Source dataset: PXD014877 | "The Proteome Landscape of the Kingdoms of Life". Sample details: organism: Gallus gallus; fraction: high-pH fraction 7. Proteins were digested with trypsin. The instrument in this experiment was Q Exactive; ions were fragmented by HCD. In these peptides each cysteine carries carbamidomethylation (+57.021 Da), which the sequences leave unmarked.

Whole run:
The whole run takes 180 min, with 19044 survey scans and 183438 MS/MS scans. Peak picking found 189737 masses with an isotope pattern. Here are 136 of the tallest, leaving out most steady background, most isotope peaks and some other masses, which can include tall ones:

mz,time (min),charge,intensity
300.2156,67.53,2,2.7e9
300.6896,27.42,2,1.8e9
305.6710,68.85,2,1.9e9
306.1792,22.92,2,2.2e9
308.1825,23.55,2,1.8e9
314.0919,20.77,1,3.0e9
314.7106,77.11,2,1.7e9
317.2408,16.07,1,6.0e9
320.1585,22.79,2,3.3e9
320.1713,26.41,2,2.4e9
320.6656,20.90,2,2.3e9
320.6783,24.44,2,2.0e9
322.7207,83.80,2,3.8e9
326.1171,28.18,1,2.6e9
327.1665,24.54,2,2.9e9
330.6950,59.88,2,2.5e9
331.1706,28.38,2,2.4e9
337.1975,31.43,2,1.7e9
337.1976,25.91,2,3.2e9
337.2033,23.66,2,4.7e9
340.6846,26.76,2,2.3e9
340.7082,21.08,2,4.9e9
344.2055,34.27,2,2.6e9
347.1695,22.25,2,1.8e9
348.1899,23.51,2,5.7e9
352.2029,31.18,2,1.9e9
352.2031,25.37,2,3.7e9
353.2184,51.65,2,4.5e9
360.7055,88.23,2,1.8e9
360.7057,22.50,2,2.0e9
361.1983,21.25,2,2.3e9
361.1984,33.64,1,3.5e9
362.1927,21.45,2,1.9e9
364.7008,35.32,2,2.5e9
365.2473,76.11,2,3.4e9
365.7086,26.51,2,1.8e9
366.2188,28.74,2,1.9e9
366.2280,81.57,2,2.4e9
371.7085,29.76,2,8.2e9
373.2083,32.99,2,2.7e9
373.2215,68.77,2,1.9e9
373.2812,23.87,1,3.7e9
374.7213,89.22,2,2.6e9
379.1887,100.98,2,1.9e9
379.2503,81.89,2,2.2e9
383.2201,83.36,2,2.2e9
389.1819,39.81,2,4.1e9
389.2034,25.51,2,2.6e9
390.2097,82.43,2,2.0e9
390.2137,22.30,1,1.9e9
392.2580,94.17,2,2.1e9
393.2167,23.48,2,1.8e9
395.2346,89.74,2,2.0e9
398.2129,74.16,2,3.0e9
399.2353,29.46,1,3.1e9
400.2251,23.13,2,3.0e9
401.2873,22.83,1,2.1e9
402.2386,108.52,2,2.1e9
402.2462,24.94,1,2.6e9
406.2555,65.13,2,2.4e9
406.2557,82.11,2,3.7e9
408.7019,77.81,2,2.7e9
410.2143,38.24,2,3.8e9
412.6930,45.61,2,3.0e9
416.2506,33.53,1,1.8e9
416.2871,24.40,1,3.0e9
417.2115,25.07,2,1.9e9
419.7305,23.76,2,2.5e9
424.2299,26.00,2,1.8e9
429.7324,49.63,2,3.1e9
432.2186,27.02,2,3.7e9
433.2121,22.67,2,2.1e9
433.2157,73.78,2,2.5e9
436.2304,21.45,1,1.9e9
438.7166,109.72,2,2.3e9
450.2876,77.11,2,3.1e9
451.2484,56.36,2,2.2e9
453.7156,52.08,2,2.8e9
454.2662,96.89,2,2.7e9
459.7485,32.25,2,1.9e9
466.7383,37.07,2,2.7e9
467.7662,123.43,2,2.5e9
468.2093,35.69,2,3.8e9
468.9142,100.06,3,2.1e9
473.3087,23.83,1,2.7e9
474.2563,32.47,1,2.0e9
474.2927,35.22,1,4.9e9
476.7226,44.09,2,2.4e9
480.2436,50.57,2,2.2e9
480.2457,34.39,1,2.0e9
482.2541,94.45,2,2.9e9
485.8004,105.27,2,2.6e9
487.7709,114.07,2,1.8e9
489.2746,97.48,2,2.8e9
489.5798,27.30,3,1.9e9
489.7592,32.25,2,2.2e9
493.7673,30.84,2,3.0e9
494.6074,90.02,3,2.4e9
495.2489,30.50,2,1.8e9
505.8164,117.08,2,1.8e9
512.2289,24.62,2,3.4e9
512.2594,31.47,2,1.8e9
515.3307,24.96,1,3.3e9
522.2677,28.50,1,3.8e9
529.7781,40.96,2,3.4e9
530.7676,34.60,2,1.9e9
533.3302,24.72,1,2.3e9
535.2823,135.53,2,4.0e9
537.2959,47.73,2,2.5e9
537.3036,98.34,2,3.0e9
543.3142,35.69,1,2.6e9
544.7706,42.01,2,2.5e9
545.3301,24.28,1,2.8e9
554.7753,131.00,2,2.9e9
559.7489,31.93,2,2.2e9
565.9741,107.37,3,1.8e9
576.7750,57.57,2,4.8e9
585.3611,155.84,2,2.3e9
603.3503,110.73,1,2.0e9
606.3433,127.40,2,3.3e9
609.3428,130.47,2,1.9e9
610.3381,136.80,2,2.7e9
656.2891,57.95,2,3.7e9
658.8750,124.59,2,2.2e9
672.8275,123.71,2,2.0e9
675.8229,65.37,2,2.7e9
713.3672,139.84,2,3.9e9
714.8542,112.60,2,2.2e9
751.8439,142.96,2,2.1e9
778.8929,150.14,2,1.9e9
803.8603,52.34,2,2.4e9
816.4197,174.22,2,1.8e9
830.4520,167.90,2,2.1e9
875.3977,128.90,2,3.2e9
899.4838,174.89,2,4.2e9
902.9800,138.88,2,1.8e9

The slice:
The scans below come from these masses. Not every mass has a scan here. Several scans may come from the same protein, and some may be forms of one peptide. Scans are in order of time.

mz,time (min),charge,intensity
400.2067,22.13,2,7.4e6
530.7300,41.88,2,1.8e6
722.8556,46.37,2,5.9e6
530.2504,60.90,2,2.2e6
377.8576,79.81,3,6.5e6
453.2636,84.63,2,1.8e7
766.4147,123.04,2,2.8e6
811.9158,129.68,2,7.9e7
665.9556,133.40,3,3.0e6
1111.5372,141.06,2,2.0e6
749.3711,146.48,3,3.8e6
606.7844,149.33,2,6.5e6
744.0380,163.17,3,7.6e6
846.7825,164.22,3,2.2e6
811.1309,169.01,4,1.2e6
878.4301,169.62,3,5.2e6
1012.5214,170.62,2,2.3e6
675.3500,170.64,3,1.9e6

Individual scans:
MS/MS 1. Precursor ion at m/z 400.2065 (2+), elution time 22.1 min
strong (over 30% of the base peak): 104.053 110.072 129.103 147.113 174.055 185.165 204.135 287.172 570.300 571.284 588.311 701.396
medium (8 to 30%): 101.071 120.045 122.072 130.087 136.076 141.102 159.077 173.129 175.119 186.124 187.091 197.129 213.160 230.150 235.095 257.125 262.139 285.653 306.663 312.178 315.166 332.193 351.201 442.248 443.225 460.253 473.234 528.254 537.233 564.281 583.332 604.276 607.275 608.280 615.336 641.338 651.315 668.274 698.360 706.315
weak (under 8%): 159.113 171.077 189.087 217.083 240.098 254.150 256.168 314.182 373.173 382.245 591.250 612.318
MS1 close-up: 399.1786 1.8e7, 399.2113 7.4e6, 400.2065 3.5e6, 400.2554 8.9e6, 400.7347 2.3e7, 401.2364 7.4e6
Best match: TGLSEHR (0.90)
Peak assignments: 110.072 is imm H, 175.119 is y1+, 528.254 is y4+, 312.178 is y2+, 698.360 is y6+, 641.338 is y5+, 159.077 is b2+, 254.150 is b3-H2O+

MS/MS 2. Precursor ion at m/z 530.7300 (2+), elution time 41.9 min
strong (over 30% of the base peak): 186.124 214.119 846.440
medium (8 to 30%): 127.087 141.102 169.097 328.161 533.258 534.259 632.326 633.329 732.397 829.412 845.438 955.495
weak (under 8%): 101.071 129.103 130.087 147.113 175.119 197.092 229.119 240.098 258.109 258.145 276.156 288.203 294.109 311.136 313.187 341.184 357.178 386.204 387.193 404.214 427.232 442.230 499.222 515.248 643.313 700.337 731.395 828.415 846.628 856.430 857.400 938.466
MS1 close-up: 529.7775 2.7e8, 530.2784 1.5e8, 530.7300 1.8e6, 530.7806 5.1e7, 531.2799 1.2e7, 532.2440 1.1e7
Best match: unidentified
Seems to contain ions of: NVNVVEQEK, 2+, precursor 529.78. Ions: 147.113 is y1+, 214.119 is b2+, 276.156 is y2+, 328.161 is b3+, 404.214 is y3+, 427.232 is b4+, 533.258 is y4+, 632.326 is y5+, 731.395 is y6+, 845.438 is y7+

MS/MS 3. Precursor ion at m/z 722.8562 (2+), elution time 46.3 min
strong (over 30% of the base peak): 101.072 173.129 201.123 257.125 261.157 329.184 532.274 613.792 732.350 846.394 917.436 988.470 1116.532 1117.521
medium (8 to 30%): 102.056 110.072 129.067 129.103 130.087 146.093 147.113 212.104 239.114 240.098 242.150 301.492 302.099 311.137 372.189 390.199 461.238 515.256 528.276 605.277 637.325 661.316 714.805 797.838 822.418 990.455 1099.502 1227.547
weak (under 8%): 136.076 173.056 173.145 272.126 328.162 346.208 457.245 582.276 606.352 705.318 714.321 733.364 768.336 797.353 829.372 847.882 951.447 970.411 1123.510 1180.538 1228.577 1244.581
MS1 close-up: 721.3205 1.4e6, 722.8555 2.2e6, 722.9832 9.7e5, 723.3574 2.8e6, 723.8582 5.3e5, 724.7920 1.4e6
Best match: SLQQAANAEAAENK (0.99)
Peak assignments: 173.129 is a2+, 101.072 is imm Q, 988.470 is y10+, 917.436 is y9+, 201.123 is b2+, 613.792 is y12-H2O++, 846.394 is y8+, 1116.532 is y11+, 257.125 is internal QQ, 532.274 is y5+, 261.157 is y2+, 732.350 is y7+, 329.184 is b3+, 129.103 is y1-H2O+, 1099.502 is y11-NH3+, 661.316 is y6+, 461.238 is y4+, 147.113 is y1+, 102.056 is imm E, 390.199 is y3+, 130.087 is y1-NH3+, 528.276 is b5+, 372.189 is y3-H2O+, 1227.547 is y12-NH3+, 242.150 is internal LQ, 829.372 is y8-NH3+, 328.162 is internal QQA, 1244.581 is y12+, 272.126 is internal AEA, 457.245 is b4+

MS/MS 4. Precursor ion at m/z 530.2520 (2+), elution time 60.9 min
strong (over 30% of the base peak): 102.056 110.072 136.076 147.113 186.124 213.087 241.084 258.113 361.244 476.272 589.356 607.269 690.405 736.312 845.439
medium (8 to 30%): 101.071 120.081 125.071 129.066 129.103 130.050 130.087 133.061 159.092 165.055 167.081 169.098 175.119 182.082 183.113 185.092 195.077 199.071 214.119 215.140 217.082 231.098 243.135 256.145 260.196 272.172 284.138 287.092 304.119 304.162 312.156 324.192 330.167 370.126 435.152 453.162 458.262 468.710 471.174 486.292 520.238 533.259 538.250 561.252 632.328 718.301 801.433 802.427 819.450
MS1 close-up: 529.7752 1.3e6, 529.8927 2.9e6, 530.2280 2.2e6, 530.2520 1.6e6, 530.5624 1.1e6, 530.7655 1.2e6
Best match: [-17.0265]-QVLESSEER (0.99)
Peak assignments: 607.269 is y5+, 736.312 is y6+, 102.056 is imm E, 101.071 is imm Q, 520.238 is y4+, 175.119 is y1+, 718.301 is y6-H2O+, 183.113 is a2+, 304.162 is y2+, 324.192 is b3+

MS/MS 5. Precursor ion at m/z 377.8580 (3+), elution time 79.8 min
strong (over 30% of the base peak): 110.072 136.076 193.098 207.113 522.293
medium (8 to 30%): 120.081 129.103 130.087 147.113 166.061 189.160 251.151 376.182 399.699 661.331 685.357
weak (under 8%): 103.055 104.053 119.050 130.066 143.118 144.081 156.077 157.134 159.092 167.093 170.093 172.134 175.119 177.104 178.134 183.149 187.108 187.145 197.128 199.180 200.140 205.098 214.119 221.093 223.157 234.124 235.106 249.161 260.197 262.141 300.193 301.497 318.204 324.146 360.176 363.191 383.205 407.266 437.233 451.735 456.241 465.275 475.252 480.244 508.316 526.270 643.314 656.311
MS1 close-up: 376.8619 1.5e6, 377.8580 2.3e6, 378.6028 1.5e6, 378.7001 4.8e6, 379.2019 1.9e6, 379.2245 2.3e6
Best match: GYLHWVNDK (0.99)
Peak assignments: 136.076 is imm Y, 193.098 is a2+, 110.072 is imm H, 399.699 is y6++, 251.151 is internal LH, 661.331 is y5+, 129.103 is y1-H2O+, 147.113 is y1+, 130.087 is y1-NH3+, 376.182 is y3+, 456.241 is y7++, 475.252 is y4+, 223.157 is internal LH-CO, 262.141 is y2+, 159.092 is imm W, 437.233 is internal LHW, 324.146 is internal HW, 221.093 is b2+, 214.119 is internal VN

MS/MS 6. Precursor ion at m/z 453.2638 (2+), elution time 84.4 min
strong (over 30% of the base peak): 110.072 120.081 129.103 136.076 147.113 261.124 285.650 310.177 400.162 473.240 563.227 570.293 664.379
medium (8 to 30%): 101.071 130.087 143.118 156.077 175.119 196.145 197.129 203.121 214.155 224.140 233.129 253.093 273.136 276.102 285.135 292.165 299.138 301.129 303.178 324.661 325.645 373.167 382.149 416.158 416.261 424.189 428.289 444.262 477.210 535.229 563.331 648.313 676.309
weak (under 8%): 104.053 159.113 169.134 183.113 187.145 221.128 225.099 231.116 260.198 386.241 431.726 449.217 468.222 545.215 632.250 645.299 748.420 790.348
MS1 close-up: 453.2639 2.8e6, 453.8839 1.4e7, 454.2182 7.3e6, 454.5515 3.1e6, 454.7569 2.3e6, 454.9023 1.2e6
Best match: QLTFIQR (0.80)
Peak assignments: 120.081 is imm F, 664.379 is y5+, 473.240 is b4-NH3+, 175.119 is y1+, 416.261 is y3+, 444.262 is precursor-H2O++, 563.331 is y4+, 303.178 is y2+, 214.155 is a2+, 101.071 is a1+, 224.140 is b2-H2O+

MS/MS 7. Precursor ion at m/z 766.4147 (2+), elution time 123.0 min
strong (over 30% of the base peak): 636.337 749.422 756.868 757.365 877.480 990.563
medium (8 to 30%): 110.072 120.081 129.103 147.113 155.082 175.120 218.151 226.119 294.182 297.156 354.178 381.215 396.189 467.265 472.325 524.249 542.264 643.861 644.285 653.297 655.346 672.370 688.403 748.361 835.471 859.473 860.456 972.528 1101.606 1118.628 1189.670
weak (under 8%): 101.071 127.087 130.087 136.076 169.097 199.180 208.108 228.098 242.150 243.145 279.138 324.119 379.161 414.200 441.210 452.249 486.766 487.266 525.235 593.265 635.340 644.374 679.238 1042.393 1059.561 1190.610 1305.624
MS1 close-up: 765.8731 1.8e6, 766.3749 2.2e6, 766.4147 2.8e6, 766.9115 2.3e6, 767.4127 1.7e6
Best match: TSGPAQIQLPSASFK (0.90)
Peak assignments: 636.337 is y6+, 990.563 is y9+, 877.480 is y8+, 749.422 is y7+, 860.456 is y8-NH3+, 643.861 is y12++, 1118.628 is y10+, 297.156 is internal PAQ, 147.113 is y1+, 672.370 is y13++, 354.178 is internal GPAQ, 120.081 is imm F, 396.189 is b5-H2O+, 381.215 is y3+, 1189.670 is y11+, 129.103 is y1-H2O+, 655.346 is b7+, 859.473 is y8-H2O+, 524.249 is b6-H2O+, 542.264 is b6+, 155.082 is internal GP, 1101.606 is y10-NH3+, 294.182 is y2+, 130.087 is y1-NH3+, 169.097 is internal PA, 228.098 is b3-H2O+, 525.235 is b6-NH3+, 101.071 is imm Q, 127.087 is internal GP-CO, 414.200 is b5+, 452.249 is y4+, 242.150 is internal QI
Likely co-fragmented peptide: QPDMSHFTDLALR, 2+, precursor 765.87. Ions: 175.120 is y1+, 226.119 is b2+, 472.325 is y4+, 688.403 is y6+, 835.471 is y7+, 972.528 is y8+, 1059.561 is y9+, 1190.610 is y10+, 1305.624 is y11+

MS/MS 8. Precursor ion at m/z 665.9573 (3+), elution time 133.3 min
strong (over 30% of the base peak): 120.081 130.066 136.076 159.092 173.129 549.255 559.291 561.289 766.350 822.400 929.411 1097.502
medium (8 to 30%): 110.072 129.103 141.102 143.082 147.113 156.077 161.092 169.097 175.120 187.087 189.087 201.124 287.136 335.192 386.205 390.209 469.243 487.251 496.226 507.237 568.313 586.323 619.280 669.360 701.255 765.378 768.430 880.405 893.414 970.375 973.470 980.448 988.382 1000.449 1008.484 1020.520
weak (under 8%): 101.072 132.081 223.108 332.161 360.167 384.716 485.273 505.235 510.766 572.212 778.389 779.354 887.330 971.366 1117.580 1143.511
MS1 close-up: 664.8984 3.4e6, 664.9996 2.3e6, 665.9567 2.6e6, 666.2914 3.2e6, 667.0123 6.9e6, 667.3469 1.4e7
Best match: SESHMEWTWGGFPESTK (0.99)
Peak assignments: 159.092 is y3-H2O++, 822.400 is y8+, 561.289 is y5+, 120.081 is imm F, 765.378 is y7+, 701.255 is b6+, 970.375 is b8-H2O+, 189.087 is a2+, 110.072 is imm H, 988.382 is b8+, 496.226 is y9-NH3++, 147.113 is y1+, 1008.484 is y9+, 129.103 is y1-H2O+, 335.192 is y3+, 887.330 is b7+, 572.212 is b5+

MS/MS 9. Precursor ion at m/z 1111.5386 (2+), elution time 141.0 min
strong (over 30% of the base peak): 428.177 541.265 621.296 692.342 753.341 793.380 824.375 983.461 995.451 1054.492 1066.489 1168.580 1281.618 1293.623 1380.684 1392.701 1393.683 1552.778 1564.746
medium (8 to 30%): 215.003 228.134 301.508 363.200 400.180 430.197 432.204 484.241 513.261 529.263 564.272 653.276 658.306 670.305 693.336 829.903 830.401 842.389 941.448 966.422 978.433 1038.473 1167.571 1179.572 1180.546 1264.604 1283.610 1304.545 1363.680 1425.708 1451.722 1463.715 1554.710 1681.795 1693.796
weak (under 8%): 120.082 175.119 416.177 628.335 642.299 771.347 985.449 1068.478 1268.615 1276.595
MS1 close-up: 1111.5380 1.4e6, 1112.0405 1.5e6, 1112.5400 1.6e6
Best match: unidentified

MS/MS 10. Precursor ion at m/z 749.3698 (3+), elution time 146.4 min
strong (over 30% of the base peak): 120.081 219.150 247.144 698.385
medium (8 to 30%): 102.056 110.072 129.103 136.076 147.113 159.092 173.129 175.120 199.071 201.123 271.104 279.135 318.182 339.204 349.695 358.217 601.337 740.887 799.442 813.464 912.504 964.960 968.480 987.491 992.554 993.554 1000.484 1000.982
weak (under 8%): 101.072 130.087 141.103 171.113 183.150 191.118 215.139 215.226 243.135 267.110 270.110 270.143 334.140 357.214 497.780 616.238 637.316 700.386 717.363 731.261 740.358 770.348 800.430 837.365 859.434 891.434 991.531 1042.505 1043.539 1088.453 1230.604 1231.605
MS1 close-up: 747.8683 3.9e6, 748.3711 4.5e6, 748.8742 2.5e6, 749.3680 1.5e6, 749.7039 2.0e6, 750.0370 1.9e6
Best match: VFAFDAVHEGNM[+15.9949]LTPPELSR (0.90)
Peak assignments: 698.385 is y6+, 120.081 is imm F, 219.150 is a2+, 247.144 is b2+, 349.695 is y6++, 1000.982 is y18++ isotope, 110.072 is imm H, 799.442 is y7+, 1000.484 is y18++, 175.120 is y1+, 318.182 is b3+, 968.480 is y18-CH4SO++, 601.337 is y5+, 964.960 is y17++, 102.056 is imm E, 201.123 is internal LS, 912.504 is y8+, 173.129 is internal LS-CO, 891.434 is y16++, 334.140 is internal AFD, 171.113 is internal AV, 267.110 is internal HE, 740.358 is y13-NH3++, 243.135 is internal EL, 1230.604 is y11+, 859.434 is y16-CH4SO++, 215.139 is internal LT

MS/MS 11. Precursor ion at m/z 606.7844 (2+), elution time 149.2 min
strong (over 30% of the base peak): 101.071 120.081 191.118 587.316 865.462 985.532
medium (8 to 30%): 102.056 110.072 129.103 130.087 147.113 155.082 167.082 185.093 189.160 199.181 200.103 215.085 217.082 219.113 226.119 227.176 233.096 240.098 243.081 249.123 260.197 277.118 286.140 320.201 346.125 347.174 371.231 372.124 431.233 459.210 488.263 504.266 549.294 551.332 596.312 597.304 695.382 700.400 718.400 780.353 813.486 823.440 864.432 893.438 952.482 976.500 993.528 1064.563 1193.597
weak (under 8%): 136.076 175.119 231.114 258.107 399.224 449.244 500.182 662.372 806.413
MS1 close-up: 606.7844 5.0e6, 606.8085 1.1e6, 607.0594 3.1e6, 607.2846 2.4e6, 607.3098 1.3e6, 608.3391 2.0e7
Best match: no peptide assigned
Seems to contain ions of: LLGDLLPESVR, 2+, precursor 606.35. Ions: 175.119 is y1+, 227.176 is b2+, 399.224 is b4+, 587.316 is y5+, 700.400 is y6+, 813.486 is y7+, 985.532 is y9+

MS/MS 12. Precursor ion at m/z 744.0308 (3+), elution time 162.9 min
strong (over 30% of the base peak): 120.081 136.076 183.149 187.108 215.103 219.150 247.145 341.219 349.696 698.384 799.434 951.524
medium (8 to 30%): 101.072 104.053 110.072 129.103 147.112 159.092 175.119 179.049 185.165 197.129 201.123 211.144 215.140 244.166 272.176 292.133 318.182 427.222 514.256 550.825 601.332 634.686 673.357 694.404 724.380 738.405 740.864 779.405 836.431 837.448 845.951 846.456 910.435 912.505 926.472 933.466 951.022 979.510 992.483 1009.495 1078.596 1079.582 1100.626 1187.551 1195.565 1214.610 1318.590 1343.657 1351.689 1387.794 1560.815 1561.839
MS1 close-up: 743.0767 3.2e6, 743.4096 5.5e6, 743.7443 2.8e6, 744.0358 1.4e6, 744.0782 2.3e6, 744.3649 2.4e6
Relative to scan 10, this peptide measures about 16.02 Da lighter. Shared peaks include scan 10's b2+, b3+, y1+, y5+, y6+, y6++ and y7+. Shifted by that mass, divided by the ion's charge: that scan's y11+ to 1214.610, y18++ to 992.483.
Best match: VFAFDAVHEGNMLTPPELSR (0.90)
Peak assignments: 698.384 is y6+, 120.081 is imm F, 219.150 is a2+, 247.145 is b2+, 799.434 is y7+, 349.696 is y6++, 601.332 is y5+, 992.483 is y18++, 175.119 is y1+, 1187.551 is b11+, 110.072 is imm H, 740.864 is y13++, 104.053 is imm M, 1318.590 is b12+, 318.182 is b3+, 1214.610 is y11+, 427.222 is internal PELS, 1343.657 is y12+

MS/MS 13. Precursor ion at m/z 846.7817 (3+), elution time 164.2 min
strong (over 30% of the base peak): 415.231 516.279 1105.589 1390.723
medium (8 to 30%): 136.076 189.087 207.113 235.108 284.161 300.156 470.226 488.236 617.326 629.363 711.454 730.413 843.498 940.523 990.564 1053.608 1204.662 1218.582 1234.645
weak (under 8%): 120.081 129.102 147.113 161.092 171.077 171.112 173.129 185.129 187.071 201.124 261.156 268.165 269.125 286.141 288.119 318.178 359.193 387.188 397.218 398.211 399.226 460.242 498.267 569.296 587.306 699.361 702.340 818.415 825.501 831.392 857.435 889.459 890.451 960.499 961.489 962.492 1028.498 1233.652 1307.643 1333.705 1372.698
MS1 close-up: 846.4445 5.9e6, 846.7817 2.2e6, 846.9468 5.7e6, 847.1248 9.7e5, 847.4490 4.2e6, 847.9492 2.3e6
Best match: IITYHEFAENPGLIDNPNLVIR (0.60)
Peak assignments: 136.076 is imm Y, 940.523 is y8+, 1053.608 is y9+, 711.454 is y6+, 1218.582 is b10+, 825.501 is y7+, 120.081 is imm F, 857.435 is b15++

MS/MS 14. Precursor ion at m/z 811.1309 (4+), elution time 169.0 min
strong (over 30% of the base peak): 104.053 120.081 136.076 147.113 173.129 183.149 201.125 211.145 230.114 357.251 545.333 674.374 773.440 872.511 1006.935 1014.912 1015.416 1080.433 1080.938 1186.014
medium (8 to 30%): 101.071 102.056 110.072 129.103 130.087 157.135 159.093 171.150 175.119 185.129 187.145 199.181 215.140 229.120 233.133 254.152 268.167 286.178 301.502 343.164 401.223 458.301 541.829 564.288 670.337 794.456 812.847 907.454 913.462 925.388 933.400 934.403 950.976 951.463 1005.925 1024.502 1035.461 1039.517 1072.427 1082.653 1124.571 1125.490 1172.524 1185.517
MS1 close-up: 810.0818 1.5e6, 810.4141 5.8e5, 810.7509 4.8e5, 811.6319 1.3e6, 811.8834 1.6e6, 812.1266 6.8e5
Best match: not identified

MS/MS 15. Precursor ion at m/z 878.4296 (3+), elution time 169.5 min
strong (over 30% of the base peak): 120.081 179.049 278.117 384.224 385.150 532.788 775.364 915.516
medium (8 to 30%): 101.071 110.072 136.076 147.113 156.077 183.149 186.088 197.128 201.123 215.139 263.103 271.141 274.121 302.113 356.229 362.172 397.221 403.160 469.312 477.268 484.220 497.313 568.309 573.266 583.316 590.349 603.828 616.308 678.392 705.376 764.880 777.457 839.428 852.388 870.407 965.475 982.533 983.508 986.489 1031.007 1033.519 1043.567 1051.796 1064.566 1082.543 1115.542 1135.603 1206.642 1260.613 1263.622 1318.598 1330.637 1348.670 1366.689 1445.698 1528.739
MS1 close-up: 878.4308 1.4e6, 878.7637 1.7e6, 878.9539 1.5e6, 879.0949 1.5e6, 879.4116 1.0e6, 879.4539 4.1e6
Best match: DWTVAPTFGNVCNQQPLDLSSGVK (0.90)
Peak assignments: 915.516 is y9+, 120.081 is imm F, 385.150 is b3-H2O+, 302.113 is b2+, 484.220 is b4-H2O+, 403.160 is b3+, 1031.007 is y19++, 274.121 is a2+, 271.141 is internal GNV, 477.268 is y5+, 573.266 is b5+, 590.349 is y6+, 705.376 is y7+, 1445.698 is y13+, 616.308 is internal PTFGNV, 101.071 is imm Q, 147.113 is y1+, 1043.567 is y10+

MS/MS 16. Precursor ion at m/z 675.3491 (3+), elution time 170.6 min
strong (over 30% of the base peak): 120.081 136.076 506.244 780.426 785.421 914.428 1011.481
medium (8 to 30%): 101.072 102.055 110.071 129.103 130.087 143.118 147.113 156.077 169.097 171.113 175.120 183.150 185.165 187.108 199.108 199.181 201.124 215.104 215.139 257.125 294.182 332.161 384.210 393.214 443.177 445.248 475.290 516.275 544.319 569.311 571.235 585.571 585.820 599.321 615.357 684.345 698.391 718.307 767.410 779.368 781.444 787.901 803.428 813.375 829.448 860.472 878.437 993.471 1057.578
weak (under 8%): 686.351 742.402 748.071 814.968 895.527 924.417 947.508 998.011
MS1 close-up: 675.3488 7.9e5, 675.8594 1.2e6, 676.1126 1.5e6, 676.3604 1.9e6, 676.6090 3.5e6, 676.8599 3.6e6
Best match: VPAYLATSPIPTEDQFFK (0.98)
Peak assignments: 1011.481 is y8+, 120.081 is imm F, 506.244 is y8++, 785.421 is b8-H2O+, 914.428 is y7+, 136.076 is imm Y, 147.113 is y1+, 129.103 is y1-H2O+, 813.375 is y6+, 171.113 is internal PT-CO, 803.428 is b8+, 130.087 is y1-NH3+, 544.319 is b5+, 445.248 is internal PAYL, 698.391 is b7-H2O+, 169.097 is internal PA, 993.471 is y8-H2O+, 102.055 is imm E, 615.357 is b6+, 571.235 is internal PTEDQ, 569.311 is y4+, 684.345 is y5+, 443.177 is internal PTED, 101.072 is imm Q, 294.182 is y2+, 718.307 is internal PTEDQF, 199.108 is internal PT, 332.161 is internal PAY

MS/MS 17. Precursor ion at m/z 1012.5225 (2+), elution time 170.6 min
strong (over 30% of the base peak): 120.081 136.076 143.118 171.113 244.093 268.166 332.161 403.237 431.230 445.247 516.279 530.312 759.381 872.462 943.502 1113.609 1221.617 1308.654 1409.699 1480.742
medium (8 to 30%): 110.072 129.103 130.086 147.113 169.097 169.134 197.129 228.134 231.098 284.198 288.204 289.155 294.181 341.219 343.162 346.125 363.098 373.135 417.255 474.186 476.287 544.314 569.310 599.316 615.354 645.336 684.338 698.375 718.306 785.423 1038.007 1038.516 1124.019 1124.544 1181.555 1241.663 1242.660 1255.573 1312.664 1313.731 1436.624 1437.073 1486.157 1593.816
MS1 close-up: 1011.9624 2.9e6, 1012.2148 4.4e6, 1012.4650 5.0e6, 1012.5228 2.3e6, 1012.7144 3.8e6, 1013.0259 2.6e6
Same neutral mass as scan 16, in a different charge state and at about the same time. Shared peaks include that scan's b5+, b6+, y1+, y2+, y4+ and y5+.
Best match: VPAYLATSPIPTEDQFFK (0.99)
Peak assignments: 1221.617 is y10+, 332.161 is internal PAY, 136.076 is imm Y, 1409.699 is y12+, 1480.742 is y13+, 445.247 is internal PAYL, 1308.654 is y11+, 516.279 is internal PAYLA, 431.230 is b4+, 268.166 is b3+, 120.081 is imm F, 403.237 is a4+, 544.314 is b5+, 197.129 is b2+, 147.113 is y1+, 615.354 is b6+, 1593.816 is y14+, 785.423 is b8-H2O+, 569.310 is y4+, 684.338 is y5+, 373.135 is internal EDQ, 130.086 is y1-NH3+, 129.103 is y1-H2O+, 294.181 is y2+, 346.125 is internal TED, 169.134 is a2+, 718.306 is internal PTEDQF, 474.186 is internal TEDQ

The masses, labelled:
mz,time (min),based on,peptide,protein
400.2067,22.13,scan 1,TGLSEHR,PRDM2
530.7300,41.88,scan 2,unlabelled,-
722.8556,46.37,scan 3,SLQQAANAEAAENK,PRDM2
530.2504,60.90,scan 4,[-17.0265]-QVLESSEER,CROT
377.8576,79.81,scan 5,GYLHWVNDK,LPIN2
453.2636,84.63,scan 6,QLTFIQR (uncertain),"CROT, if the peptide is right"
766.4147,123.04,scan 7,TSGPAQIQLPSASFK,PRDM2
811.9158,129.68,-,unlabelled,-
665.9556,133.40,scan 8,SESHMEWTWGGFPESTK,LPIN2
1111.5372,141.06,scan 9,unlabelled,-
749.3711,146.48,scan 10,VFAFDAVHEGNM[+15.9949]LTPPELSR,CROT
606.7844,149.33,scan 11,unlabelled,-
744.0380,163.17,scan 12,VFAFDAVHEGNMLTPPELSR,CROT
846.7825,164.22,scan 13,IITYHEFAENPGLIDNPNLVIR (uncertain),"LPIN2, if the peptide is right"
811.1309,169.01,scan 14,unlabelled,-
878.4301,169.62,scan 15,DWTVAPTFGNVCNQQPLDLSSGVK,PRDM2
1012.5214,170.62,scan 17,VPAYLATSPIPTEDQFFK,LPIN2
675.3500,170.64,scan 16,VPAYLATSPIPTEDQFFK,LPIN2

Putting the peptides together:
- Scans 1, 3, 7 and 15: 4 peptides of PR domain zinc finger protein 2 (PRDM2, A0A8V0Z9W2). These scans cover residues 791-814, 1156-1162, 1519-1533 and 1635-1648 of its 1696 residues.
- Scans 4, 10 and 12: 2 peptides of Peroxisomal carnitine O-octanoyltransferase (CROT, A0A8V0XIT5). These scans cover residues 4-12 and 200-219 of its 687 residues. Scan 6 may belong here too.
- Scans 5, 8, 16 and 17: 3 peptides of phosphatidate phosphatase (LPIN2, A0A8V0XAG3). These scans cover residues 131-148, 289-305 and 769-777 of its 919 residues. Scan 13 may belong here too.